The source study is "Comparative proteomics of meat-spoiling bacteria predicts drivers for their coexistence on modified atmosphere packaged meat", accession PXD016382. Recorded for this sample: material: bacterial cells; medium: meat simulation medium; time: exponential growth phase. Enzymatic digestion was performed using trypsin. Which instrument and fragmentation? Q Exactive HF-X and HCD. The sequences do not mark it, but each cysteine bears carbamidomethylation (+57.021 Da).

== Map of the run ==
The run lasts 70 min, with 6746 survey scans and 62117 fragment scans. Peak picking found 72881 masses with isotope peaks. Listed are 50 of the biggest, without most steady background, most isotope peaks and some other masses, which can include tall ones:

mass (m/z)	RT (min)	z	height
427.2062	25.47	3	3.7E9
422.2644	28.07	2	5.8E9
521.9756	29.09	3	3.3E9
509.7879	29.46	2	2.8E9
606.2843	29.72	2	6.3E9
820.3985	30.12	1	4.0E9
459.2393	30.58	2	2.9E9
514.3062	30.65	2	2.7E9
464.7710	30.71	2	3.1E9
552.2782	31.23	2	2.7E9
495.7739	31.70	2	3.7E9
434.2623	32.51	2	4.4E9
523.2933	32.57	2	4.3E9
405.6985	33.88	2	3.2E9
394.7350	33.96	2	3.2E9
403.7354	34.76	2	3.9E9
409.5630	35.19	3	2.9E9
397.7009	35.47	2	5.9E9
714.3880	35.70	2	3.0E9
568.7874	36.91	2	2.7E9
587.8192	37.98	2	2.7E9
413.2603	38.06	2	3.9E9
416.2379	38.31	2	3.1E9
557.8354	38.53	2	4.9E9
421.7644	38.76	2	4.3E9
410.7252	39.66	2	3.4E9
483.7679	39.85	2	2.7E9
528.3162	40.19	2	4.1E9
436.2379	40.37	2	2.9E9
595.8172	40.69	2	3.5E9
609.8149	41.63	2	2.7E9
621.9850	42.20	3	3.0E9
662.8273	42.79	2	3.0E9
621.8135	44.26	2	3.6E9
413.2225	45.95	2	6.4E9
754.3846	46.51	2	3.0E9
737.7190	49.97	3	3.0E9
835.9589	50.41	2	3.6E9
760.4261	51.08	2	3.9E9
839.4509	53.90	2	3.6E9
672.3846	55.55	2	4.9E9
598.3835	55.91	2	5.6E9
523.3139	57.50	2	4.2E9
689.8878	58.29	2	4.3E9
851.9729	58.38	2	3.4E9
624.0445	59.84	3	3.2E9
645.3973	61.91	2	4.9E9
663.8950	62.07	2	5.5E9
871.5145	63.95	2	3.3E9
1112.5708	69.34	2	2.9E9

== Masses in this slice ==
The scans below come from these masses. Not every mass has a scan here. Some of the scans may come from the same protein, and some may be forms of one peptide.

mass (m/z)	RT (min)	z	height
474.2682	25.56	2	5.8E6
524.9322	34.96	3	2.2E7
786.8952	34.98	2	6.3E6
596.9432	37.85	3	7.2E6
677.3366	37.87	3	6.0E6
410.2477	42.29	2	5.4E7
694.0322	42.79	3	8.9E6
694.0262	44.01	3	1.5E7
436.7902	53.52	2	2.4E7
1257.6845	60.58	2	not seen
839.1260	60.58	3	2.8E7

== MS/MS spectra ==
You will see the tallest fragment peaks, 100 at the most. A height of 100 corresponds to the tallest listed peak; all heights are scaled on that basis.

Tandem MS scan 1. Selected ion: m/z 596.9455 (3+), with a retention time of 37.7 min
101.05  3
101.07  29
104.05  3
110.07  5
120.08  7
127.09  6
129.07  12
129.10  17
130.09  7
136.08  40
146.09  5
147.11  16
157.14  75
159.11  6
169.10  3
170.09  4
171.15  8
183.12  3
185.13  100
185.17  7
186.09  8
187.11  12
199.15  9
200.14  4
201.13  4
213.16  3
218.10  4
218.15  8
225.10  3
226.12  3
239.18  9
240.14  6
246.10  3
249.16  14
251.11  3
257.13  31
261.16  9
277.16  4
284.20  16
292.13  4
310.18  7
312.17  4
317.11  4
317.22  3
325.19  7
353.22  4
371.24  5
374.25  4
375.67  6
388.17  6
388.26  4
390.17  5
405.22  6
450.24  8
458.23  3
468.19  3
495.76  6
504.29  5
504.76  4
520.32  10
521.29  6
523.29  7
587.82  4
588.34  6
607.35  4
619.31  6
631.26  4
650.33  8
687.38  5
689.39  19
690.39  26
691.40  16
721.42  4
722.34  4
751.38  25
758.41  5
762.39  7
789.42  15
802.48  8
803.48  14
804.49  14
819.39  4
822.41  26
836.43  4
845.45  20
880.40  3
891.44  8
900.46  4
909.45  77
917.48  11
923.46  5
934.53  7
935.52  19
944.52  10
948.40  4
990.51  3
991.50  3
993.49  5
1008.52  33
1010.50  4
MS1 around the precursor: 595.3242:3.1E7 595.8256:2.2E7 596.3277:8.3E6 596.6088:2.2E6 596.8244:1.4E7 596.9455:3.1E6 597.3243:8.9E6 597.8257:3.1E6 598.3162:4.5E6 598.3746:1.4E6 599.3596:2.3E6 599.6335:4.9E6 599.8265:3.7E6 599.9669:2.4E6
Possible sequences:
1. YDSHQFSSDNSPLYK at M+1: 90%
Protein: ABC transporter permease (CKN69_13185, A0A2R8A237)
Interpreted peaks:
m/z 101.07: immonium Q
m/z 110.07: immonium H
m/z 120.08: immonium F
m/z 129.10: y1-H2O
m/z 130.09: y1-NH3
m/z 136.08: immonium Y
m/z 147.11: y1
m/z 251.11: a2
m/z 310.18: y2
m/z 468.19: b8-NH3++
m/z 520.32: y4
m/z 607.35: y5
m/z 631.26: b5
m/z 836.43: y7
m/z 923.46: y8
m/z 1010.50: y9

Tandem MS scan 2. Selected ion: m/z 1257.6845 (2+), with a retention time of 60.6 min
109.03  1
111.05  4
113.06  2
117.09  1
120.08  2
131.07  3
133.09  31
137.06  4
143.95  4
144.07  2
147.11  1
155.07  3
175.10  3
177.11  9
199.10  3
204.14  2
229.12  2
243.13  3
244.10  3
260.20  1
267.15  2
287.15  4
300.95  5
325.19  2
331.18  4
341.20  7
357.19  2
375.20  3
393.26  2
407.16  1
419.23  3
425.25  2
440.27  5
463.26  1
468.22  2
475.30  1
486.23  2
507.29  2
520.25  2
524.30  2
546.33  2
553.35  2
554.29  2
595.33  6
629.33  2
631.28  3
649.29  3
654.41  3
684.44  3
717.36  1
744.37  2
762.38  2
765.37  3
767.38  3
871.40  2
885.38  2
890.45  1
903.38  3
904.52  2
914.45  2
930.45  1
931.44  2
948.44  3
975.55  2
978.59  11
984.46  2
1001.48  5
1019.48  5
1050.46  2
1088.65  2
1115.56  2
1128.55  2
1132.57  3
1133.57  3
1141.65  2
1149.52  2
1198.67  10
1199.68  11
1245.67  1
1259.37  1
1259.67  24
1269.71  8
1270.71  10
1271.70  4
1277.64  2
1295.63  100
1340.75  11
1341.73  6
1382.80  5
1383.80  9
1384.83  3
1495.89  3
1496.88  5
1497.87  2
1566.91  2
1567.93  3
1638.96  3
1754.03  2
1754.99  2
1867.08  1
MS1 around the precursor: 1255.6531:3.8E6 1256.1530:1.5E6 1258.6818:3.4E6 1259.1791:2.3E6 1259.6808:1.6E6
Possible sequences:
1. ELDQYLDAALLAGYPQVTIVHGK: 99%
Protein: Endonuclease MutS2 (mutS2, A0A7Z8CYL2)
Interpreted peaks:
m/z 147.11: y1
m/z 204.14: y2
m/z 341.20: y3
m/z 440.27: y4
m/z 468.22: b4-H2O
m/z 486.23: b4
m/z 553.35: y5
m/z 631.28: b5-H2O
m/z 649.29: b5
m/z 654.41: y6
m/z 744.37: b6-H2O
m/z 762.38: b6
m/z 930.45: b8-H2O
m/z 931.44: b8-H2O M+1
m/z 948.44: b8
m/z 978.59: y9
m/z 1001.48: b9-H2O
m/z 1019.48: b9
m/z 1132.57: b10
m/z 1133.57: b10 M+1
m/z 1141.65: y10
m/z 1198.67: y11
m/z 1199.68: y11 M+1
m/z 1245.67: b11
m/z 1269.71: y12
m/z 1270.71: y12 M+1
m/z 1382.80: y13
m/z 1495.89: y14
m/z 1566.91: y15
m/z 1567.93: y15 M+1

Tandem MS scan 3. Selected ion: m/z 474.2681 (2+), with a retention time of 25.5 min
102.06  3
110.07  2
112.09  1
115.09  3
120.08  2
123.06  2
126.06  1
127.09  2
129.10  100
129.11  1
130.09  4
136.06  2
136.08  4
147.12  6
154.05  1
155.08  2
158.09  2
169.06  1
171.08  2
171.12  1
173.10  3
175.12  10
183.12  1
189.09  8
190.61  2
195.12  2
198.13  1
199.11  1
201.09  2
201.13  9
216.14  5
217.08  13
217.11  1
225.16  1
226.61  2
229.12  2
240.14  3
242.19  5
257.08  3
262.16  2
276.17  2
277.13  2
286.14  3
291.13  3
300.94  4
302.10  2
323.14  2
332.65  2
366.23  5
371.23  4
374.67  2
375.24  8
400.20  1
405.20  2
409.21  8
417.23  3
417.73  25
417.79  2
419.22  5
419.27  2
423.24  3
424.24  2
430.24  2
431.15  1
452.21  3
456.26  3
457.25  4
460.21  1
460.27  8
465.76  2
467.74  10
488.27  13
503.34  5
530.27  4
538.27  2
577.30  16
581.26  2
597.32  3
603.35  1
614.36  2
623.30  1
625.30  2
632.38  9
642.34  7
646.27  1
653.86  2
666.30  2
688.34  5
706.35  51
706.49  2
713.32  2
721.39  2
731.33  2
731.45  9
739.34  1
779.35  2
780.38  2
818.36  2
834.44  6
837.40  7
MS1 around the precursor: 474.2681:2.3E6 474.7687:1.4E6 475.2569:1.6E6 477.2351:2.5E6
Possible sequences:
1. IKESDLSR: 99%
Protein: Endonuclease MutS2 (mutS2, A0A7Z8CYL2)
Interpreted peaks:
m/z 102.06: immonium E
m/z 112.09: immonium R-NH3
m/z 158.09: y1-NH3
m/z 175.12: y1
m/z 225.16: b2-NH3
m/z 242.19: b2
m/z 262.16: y2
m/z 371.23: b3
m/z 375.24: y3
m/z 409.21: y7-NH3++
m/z 417.73: y7++
m/z 460.21: int. KESD
m/z 465.76: precursor-NH3++
m/z 577.30: y5
m/z 688.34: y6-H2O
m/z 706.35: y6
m/z 834.44: y7

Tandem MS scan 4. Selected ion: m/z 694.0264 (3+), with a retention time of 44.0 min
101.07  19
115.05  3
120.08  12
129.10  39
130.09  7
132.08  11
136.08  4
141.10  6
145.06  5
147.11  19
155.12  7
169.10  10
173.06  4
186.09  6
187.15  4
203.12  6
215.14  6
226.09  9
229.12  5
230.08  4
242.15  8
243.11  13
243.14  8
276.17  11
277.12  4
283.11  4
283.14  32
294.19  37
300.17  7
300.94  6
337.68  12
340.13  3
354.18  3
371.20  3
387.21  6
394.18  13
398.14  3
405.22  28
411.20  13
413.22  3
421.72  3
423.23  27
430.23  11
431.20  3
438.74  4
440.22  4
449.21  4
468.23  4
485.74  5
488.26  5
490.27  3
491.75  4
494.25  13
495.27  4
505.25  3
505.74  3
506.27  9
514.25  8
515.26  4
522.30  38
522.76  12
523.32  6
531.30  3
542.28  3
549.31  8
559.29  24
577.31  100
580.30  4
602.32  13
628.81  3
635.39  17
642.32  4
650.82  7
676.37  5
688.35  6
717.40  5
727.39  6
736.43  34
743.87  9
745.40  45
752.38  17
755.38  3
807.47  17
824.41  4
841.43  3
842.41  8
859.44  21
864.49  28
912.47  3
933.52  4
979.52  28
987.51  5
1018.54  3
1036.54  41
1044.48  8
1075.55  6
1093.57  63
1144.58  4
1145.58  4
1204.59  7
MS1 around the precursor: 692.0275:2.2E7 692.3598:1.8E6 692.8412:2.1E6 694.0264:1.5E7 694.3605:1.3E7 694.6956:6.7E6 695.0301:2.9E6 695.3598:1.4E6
Possible sequences:
1. KFETAPANQGGN(deam)GATIVEFK: 99%
Protein: Endonuclease MutS2 (mutS2, A0A7Z8CYL2)
Interpreted peaks:
m/z 101.07: immonium Q
m/z 115.05: int. GG
m/z 120.08: immonium F
m/z 129.10: y1-H2O
m/z 130.09: y1-NH3
m/z 141.10: int. AP-CO
m/z 145.06: int. GN(deam)-CO
m/z 147.11: y1
m/z 169.10: int. AP
m/z 173.06: int. GN(deam)
m/z 186.09: int. AN
m/z 187.15: int. TI-CO
m/z 215.14: int. TI
m/z 229.12: int. VE
m/z 230.08: int. GGN(deam)
m/z 243.11: int. NQ
m/z 276.17: b2
m/z 277.12: int. FE
m/z 283.14: int. PAN
m/z 294.19: y2
m/z 337.68: b6++
m/z 354.18: int. APAN
m/z 387.21: b3-H2O
m/z 405.22: b3
m/z 423.23: y3
m/z 430.23: b8++
m/z 449.21: int. FETA
m/z 468.23: int. PANQG
m/z 485.74: b9-NH3++
m/z 488.26: b4-H2O
m/z 490.27: y9++
m/z 494.25: b9++
m/z 506.27: b4
m/z 514.25: b10-NH3++
m/z 522.30: y4
m/z 542.28: b11-H2O++
m/z 549.31: a5
m/z 559.29: b5-H2O
m/z 577.31: b5
m/z 602.32: y12-H2O++
m/z 635.39: y5
m/z 688.35: precursor-NH3+++
m/z 717.40: a7
m/z 727.39: b7-H2O
m/z 736.43: y6
m/z 743.87: y15-NH3++
m/z 745.40: b7
m/z 752.38: y15++
m/z 807.47: y7
m/z 841.43: b8-H2O
m/z 842.41: b8-NH3
m/z 859.44: b8
m/z 864.49: y8
m/z 979.52: y9
m/z 987.51: b9
m/z 1018.54: y10-H2O
m/z 1036.54: y10
m/z 1075.55: y11-H2O
m/z 1093.57: y11
m/z 1204.59: y12-NH3

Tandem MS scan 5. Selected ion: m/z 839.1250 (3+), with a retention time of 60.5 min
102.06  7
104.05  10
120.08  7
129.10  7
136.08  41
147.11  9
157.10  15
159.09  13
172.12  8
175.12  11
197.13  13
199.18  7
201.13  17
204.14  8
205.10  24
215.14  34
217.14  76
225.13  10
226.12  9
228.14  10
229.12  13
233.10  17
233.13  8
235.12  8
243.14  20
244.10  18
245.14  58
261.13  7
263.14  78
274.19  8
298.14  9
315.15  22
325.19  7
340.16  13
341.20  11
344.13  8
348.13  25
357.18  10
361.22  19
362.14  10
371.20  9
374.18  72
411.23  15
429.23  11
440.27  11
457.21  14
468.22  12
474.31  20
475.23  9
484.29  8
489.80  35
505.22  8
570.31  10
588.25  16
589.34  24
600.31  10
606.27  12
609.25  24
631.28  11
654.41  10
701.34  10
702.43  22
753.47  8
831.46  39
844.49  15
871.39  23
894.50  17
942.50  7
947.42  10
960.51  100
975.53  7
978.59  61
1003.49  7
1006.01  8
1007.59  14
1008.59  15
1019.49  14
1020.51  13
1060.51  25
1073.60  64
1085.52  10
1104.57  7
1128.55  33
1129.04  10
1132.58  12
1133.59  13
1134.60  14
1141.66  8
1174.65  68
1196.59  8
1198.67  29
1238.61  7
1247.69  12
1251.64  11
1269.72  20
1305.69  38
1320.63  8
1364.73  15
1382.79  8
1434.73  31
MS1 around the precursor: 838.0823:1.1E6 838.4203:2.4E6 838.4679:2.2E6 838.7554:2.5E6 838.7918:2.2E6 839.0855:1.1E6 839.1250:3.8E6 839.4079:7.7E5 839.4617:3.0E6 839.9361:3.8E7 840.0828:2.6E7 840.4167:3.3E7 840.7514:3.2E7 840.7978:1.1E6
Possible sequences:
1. ELDQYLDAALLAGYPQVTIVHGK at M+1: 99%
Protein: Endonuclease MutS2 (mutS2, A0A7Z8CYL2)
Interpreted peaks:
m/z 102.06: a1
m/z 129.10: y1-H2O
m/z 136.08: immonium Y
m/z 147.11: y1
m/z 204.14: y2
m/z 215.14: a2
m/z 225.13: b2-H2O
m/z 243.14: b2
m/z 340.16: b3-H2O
m/z 341.20: y3
m/z 440.27: y4
m/z 468.22: b4-H2O
m/z 489.80: y9++
m/z 631.28: b5-H2O
m/z 654.41: y6
m/z 753.47: y7
m/z 978.59: y9
m/z 1019.49: b9
m/z 1104.57: a10
m/z 1132.58: b10
m/z 1141.66: y10
m/z 1198.67: y11
m/z 1269.72: y12
m/z 1382.79: y13

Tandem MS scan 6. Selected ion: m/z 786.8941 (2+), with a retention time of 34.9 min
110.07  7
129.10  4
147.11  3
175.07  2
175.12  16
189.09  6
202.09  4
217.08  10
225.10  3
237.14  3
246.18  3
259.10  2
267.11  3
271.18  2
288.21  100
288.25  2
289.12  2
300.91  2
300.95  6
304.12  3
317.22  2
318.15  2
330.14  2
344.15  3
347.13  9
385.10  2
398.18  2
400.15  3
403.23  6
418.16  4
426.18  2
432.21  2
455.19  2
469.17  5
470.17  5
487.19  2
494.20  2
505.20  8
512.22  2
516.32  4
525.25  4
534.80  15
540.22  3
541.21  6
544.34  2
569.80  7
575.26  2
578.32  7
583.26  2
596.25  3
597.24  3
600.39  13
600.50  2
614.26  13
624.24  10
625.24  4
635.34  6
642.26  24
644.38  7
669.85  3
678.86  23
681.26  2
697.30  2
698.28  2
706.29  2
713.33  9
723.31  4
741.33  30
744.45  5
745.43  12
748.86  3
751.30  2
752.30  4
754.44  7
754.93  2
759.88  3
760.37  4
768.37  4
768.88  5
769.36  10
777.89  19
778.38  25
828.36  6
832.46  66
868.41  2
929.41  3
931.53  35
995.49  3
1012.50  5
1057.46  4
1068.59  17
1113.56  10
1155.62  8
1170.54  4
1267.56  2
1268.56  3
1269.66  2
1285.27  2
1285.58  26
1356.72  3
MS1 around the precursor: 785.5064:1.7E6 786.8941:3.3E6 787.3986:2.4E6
Possible sequences:
1. SESNSHVSTQLDLR: 99%
Protein: Endonuclease MutS2 (mutS2, A0A7Z8CYL2)
Interpreted peaks:
m/z 110.07: immonium H
m/z 175.12: y1
m/z 189.09: a2
m/z 202.09: int. SN
m/z 217.08: b2
m/z 225.10: int. SH
m/z 237.14: int. HV
m/z 271.18: y2-NH3
m/z 288.21: y2
m/z 289.12: int. SNS
m/z 304.12: b3
m/z 400.15: b4-H2O
m/z 403.23: y3
m/z 418.16: b4
m/z 426.18: int. SNSH
m/z 487.19: b5-H2O
m/z 505.20: b5
m/z 516.32: y4
m/z 534.80: y9++
m/z 569.80: y10-NH3++
m/z 578.32: y10++
m/z 614.26: a6
m/z 624.24: b6-H2O
m/z 635.34: y11++
m/z 642.26: b6
m/z 644.38: y5
m/z 669.85: y12-H2O++
m/z 678.86: y12++
m/z 713.33: a7
m/z 723.31: b7-H2O
m/z 741.33: b7
m/z 745.43: y6
m/z 777.89: precursor-H2O++
m/z 778.38: precursor-NH3++
m/z 828.36: b8
m/z 832.46: y7
m/z 929.41: b9
m/z 931.53: y8
m/z 1057.46: b10
m/z 1068.59: y9
m/z 1155.62: y10
m/z 1170.54: b11
m/z 1267.56: b12-H2O
m/z 1268.56: b12-NH3
m/z 1269.66: y11
m/z 1285.58: b12

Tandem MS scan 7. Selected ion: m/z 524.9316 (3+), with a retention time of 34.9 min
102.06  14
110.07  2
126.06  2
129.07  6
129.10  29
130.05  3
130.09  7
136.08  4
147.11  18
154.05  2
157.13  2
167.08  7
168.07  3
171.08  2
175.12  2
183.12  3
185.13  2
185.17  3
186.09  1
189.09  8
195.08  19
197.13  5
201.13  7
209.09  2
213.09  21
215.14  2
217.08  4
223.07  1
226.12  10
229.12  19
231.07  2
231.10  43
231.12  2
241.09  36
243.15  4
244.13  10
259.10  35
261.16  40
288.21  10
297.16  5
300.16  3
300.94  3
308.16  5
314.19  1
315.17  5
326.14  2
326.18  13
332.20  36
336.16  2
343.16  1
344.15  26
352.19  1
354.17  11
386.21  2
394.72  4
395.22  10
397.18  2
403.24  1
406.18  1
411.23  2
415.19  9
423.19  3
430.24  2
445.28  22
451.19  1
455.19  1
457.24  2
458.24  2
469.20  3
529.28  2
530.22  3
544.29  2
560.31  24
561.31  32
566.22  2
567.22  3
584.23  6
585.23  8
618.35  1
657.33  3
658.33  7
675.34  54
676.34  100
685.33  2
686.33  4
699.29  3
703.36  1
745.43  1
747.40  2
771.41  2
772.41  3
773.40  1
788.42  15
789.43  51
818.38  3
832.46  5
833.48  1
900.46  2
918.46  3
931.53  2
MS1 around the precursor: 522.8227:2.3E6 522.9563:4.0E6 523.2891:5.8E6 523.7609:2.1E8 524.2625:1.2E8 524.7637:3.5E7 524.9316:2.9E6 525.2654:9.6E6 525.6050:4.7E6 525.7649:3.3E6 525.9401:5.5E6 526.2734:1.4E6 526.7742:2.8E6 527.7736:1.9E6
The same neutral mass as scan 6, at another charge and at about the same time. Recurring here: scan 6's b2, y1, y2, y3, y6, y7 and y8.
Possible sequences:
1. SESNSHVSTQLDLR: 90%
Protein: Endonuclease MutS2 (mutS2, A0A7Z8CYL2)
Interpreted peaks:
m/z 102.06: immonium E
m/z 110.07: immonium H
m/z 175.12: y1
m/z 189.09: a2
m/z 217.08: b2
m/z 288.21: y2
m/z 386.21: y3-NH3
m/z 403.24: y3
m/z 745.43: y6
m/z 832.46: y7
m/z 931.53: y8
Probable second peptide in the scan: EEIDDLANK, charge 2, m/z 523.76; its peaks: y1 147.11, b2 259.10, y2 261.16, y3 332.20, y4 445.28, y5 560.31, y6 675.34, y7 788.42

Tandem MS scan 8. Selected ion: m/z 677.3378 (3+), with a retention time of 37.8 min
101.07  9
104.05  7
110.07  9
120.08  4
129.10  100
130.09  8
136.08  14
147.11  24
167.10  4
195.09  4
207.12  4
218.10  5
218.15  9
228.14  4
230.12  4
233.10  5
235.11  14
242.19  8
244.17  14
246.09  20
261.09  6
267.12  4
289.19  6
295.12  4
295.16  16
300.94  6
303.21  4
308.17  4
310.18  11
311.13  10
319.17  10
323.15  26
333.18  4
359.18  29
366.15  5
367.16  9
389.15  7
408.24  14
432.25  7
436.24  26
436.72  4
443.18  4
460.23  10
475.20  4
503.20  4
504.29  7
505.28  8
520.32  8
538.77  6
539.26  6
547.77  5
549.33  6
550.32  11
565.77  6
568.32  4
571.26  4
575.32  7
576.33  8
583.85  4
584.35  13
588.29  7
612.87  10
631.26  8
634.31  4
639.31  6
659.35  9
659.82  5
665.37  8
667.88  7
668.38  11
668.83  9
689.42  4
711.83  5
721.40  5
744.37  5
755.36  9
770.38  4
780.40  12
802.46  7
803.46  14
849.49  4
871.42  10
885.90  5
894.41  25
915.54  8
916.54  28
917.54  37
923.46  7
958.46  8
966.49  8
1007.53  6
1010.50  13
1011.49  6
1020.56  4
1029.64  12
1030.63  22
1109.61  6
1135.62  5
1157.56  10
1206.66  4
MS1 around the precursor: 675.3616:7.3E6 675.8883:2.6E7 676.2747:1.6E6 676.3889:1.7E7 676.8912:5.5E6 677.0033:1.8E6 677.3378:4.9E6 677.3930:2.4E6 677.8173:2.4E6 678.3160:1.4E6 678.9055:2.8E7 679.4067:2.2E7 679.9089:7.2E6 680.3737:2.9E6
Possible sequences:
1. IKYDSHQFSSDNSPLYK at M+1: 99%
Protein: ABC transporter permease (CKN69_13185, A0A2R8A237)
Interpreted peaks:
m/z 101.07: immonium Q
m/z 110.07: immonium H
m/z 120.08: immonium F
m/z 129.10: y1-H2O
m/z 130.09: y1-NH3
m/z 136.08: immonium Y
m/z 147.11: y1
m/z 242.19: b2
m/z 295.16: b5-H2O++
m/z 310.18: y2
m/z 436.72: b7++
m/z 503.20: int. YDSH
m/z 520.32: y4
m/z 588.29: b10-H2O++
m/z 634.31: y11-H2O++
m/z 639.31: y16+++
m/z 711.83: b12++
m/z 721.40: y6
m/z 744.37: b6
m/z 755.36: y13++
m/z 885.90: y15-NH3++
m/z 894.41: y15++
m/z 923.46: y8
m/z 958.46: y16++
m/z 1010.50: y9
m/z 1157.56: y10

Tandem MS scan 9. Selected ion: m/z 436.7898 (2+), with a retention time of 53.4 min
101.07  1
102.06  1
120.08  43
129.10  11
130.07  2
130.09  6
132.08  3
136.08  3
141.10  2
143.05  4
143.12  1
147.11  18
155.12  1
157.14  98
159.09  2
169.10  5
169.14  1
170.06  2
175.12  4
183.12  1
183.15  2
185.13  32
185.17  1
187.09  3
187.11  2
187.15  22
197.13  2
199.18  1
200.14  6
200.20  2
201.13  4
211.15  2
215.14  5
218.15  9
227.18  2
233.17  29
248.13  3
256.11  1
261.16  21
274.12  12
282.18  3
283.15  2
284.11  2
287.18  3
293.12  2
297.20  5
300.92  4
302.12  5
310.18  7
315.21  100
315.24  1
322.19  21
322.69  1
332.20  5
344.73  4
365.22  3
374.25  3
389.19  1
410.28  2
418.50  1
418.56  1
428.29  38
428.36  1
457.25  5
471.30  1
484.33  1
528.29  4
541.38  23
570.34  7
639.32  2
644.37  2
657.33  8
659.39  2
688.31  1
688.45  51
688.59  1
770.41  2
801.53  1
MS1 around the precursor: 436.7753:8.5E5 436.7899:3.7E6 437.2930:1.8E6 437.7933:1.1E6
Possible sequences:
1. ALFILPAK: 99%
Protein: ABC transporter permease (CKN69_13185, A0A2R8A237)
Interpreted peaks:
m/z 120.08: immonium F
m/z 129.10: y1-H2O
m/z 130.09: y1-NH3
m/z 141.10: int. PA-CO
m/z 147.11: y1
m/z 157.14: a2
m/z 169.10: int. PA
m/z 183.15: int. LP-CO
m/z 185.13: b2
m/z 199.18: int. IL-CO
m/z 200.14: y2-H2O
m/z 201.13: y2-NH3
m/z 211.15: int. LP
m/z 218.15: y2
m/z 227.18: int. IL
m/z 233.17: int. LF-CO
m/z 261.16: int. LF
m/z 282.18: int. LPA
m/z 297.20: y3-H2O
m/z 315.21: y3
m/z 332.20: b3
m/z 344.73: y6++
m/z 374.25: int. LFI
m/z 410.28: y4-H2O
m/z 428.29: y4
m/z 471.30: int. FILP
m/z 541.38: y5
m/z 688.45: y6
m/z 801.53: y7

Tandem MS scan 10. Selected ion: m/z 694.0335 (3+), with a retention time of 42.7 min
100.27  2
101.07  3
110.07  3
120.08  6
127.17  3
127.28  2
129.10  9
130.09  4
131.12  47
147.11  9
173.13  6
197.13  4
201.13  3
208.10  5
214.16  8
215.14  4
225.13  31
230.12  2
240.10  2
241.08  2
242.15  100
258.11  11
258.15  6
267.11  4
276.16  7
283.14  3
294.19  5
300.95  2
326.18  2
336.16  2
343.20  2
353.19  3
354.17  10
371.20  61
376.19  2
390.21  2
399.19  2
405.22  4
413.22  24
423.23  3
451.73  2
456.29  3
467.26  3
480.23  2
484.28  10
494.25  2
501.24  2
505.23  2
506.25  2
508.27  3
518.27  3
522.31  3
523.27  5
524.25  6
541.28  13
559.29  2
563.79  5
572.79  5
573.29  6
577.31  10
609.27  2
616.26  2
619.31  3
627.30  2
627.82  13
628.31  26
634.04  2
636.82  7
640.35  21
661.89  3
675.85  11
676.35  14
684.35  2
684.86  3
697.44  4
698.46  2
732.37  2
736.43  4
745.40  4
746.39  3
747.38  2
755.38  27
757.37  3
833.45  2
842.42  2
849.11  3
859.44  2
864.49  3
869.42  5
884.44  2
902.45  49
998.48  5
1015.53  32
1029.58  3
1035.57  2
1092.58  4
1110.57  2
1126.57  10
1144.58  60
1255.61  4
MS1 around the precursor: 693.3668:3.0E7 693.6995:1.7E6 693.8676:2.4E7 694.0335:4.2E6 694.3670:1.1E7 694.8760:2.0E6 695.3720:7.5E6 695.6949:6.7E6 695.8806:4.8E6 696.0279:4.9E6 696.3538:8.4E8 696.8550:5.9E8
Possible sequences:
1. KFETAPANQGGNGATIVEFK at M+1: 90%
Protein: Endonuclease MutS2 (mutS2, A0A7Z8CYL2)
Interpreted peaks:
m/z 101.07: immonium Q
m/z 120.08: immonium F
m/z 129.10: y1-H2O
m/z 130.09: y1-NH3
m/z 147.11: y1
m/z 294.19: y2
m/z 405.22: b3
m/z 423.23: y3
m/z 494.25: b9++
m/z 559.29: b5-H2O
m/z 577.31: b5
m/z 736.43: y6
m/z 745.40: b7
m/z 842.42: b8-NH3
m/z 859.44: b8
m/z 864.49: y8
m/z 884.44: b18-H2O++
m/z 902.45: y18++
m/z 1035.57: y10
m/z 1092.58: y11

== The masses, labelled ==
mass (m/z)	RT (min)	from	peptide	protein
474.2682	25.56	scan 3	IKESDLSR	mutS2
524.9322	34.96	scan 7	SESNSHVSTQLDLR	mutS2
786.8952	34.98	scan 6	SESNSHVSTQLDLR	mutS2
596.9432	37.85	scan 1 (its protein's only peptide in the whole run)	YDSHQFSSDNSPLYK at M+1	ABC transporter permease (A0A2R8A237) (rests on one peptide)
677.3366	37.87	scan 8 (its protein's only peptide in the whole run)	IKYDSHQFSSDNSPLYK at M+1	ABC transporter permease (A0A2R8A237) (rests on one peptide)
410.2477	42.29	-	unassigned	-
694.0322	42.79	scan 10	KFETAPANQGGNGATIVEFK at M+1	mutS2
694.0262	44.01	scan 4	KFETAPANQGGN(deam)GATIVEFK	mutS2
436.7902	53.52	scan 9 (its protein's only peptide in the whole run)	ALFILPAK	ABC transporter permease (A0A2R8A237) (rests on one peptide)
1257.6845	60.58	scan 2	ELDQYLDAALLAGYPQVTIVHGK	mutS2
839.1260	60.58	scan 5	ELDQYLDAALLAGYPQVTIVHGK at M+1	mutS2

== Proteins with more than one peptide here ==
- Scans 1, 8 and 9: 3 peptides of ABC transporter permease (CKN69_13185, A0A2R8A237). These scans cover residues 34-50 and 136-143 of its 173 residues.
- Scans 2, 3, 4, 5, 6, 7 and 10: 4 peptides of Endonuclease MutS2 (mutS2, A0A7Z8CYL2). These scans cover residues 679-686, 703-716, 726-748 and 769-788 of its 788 residues.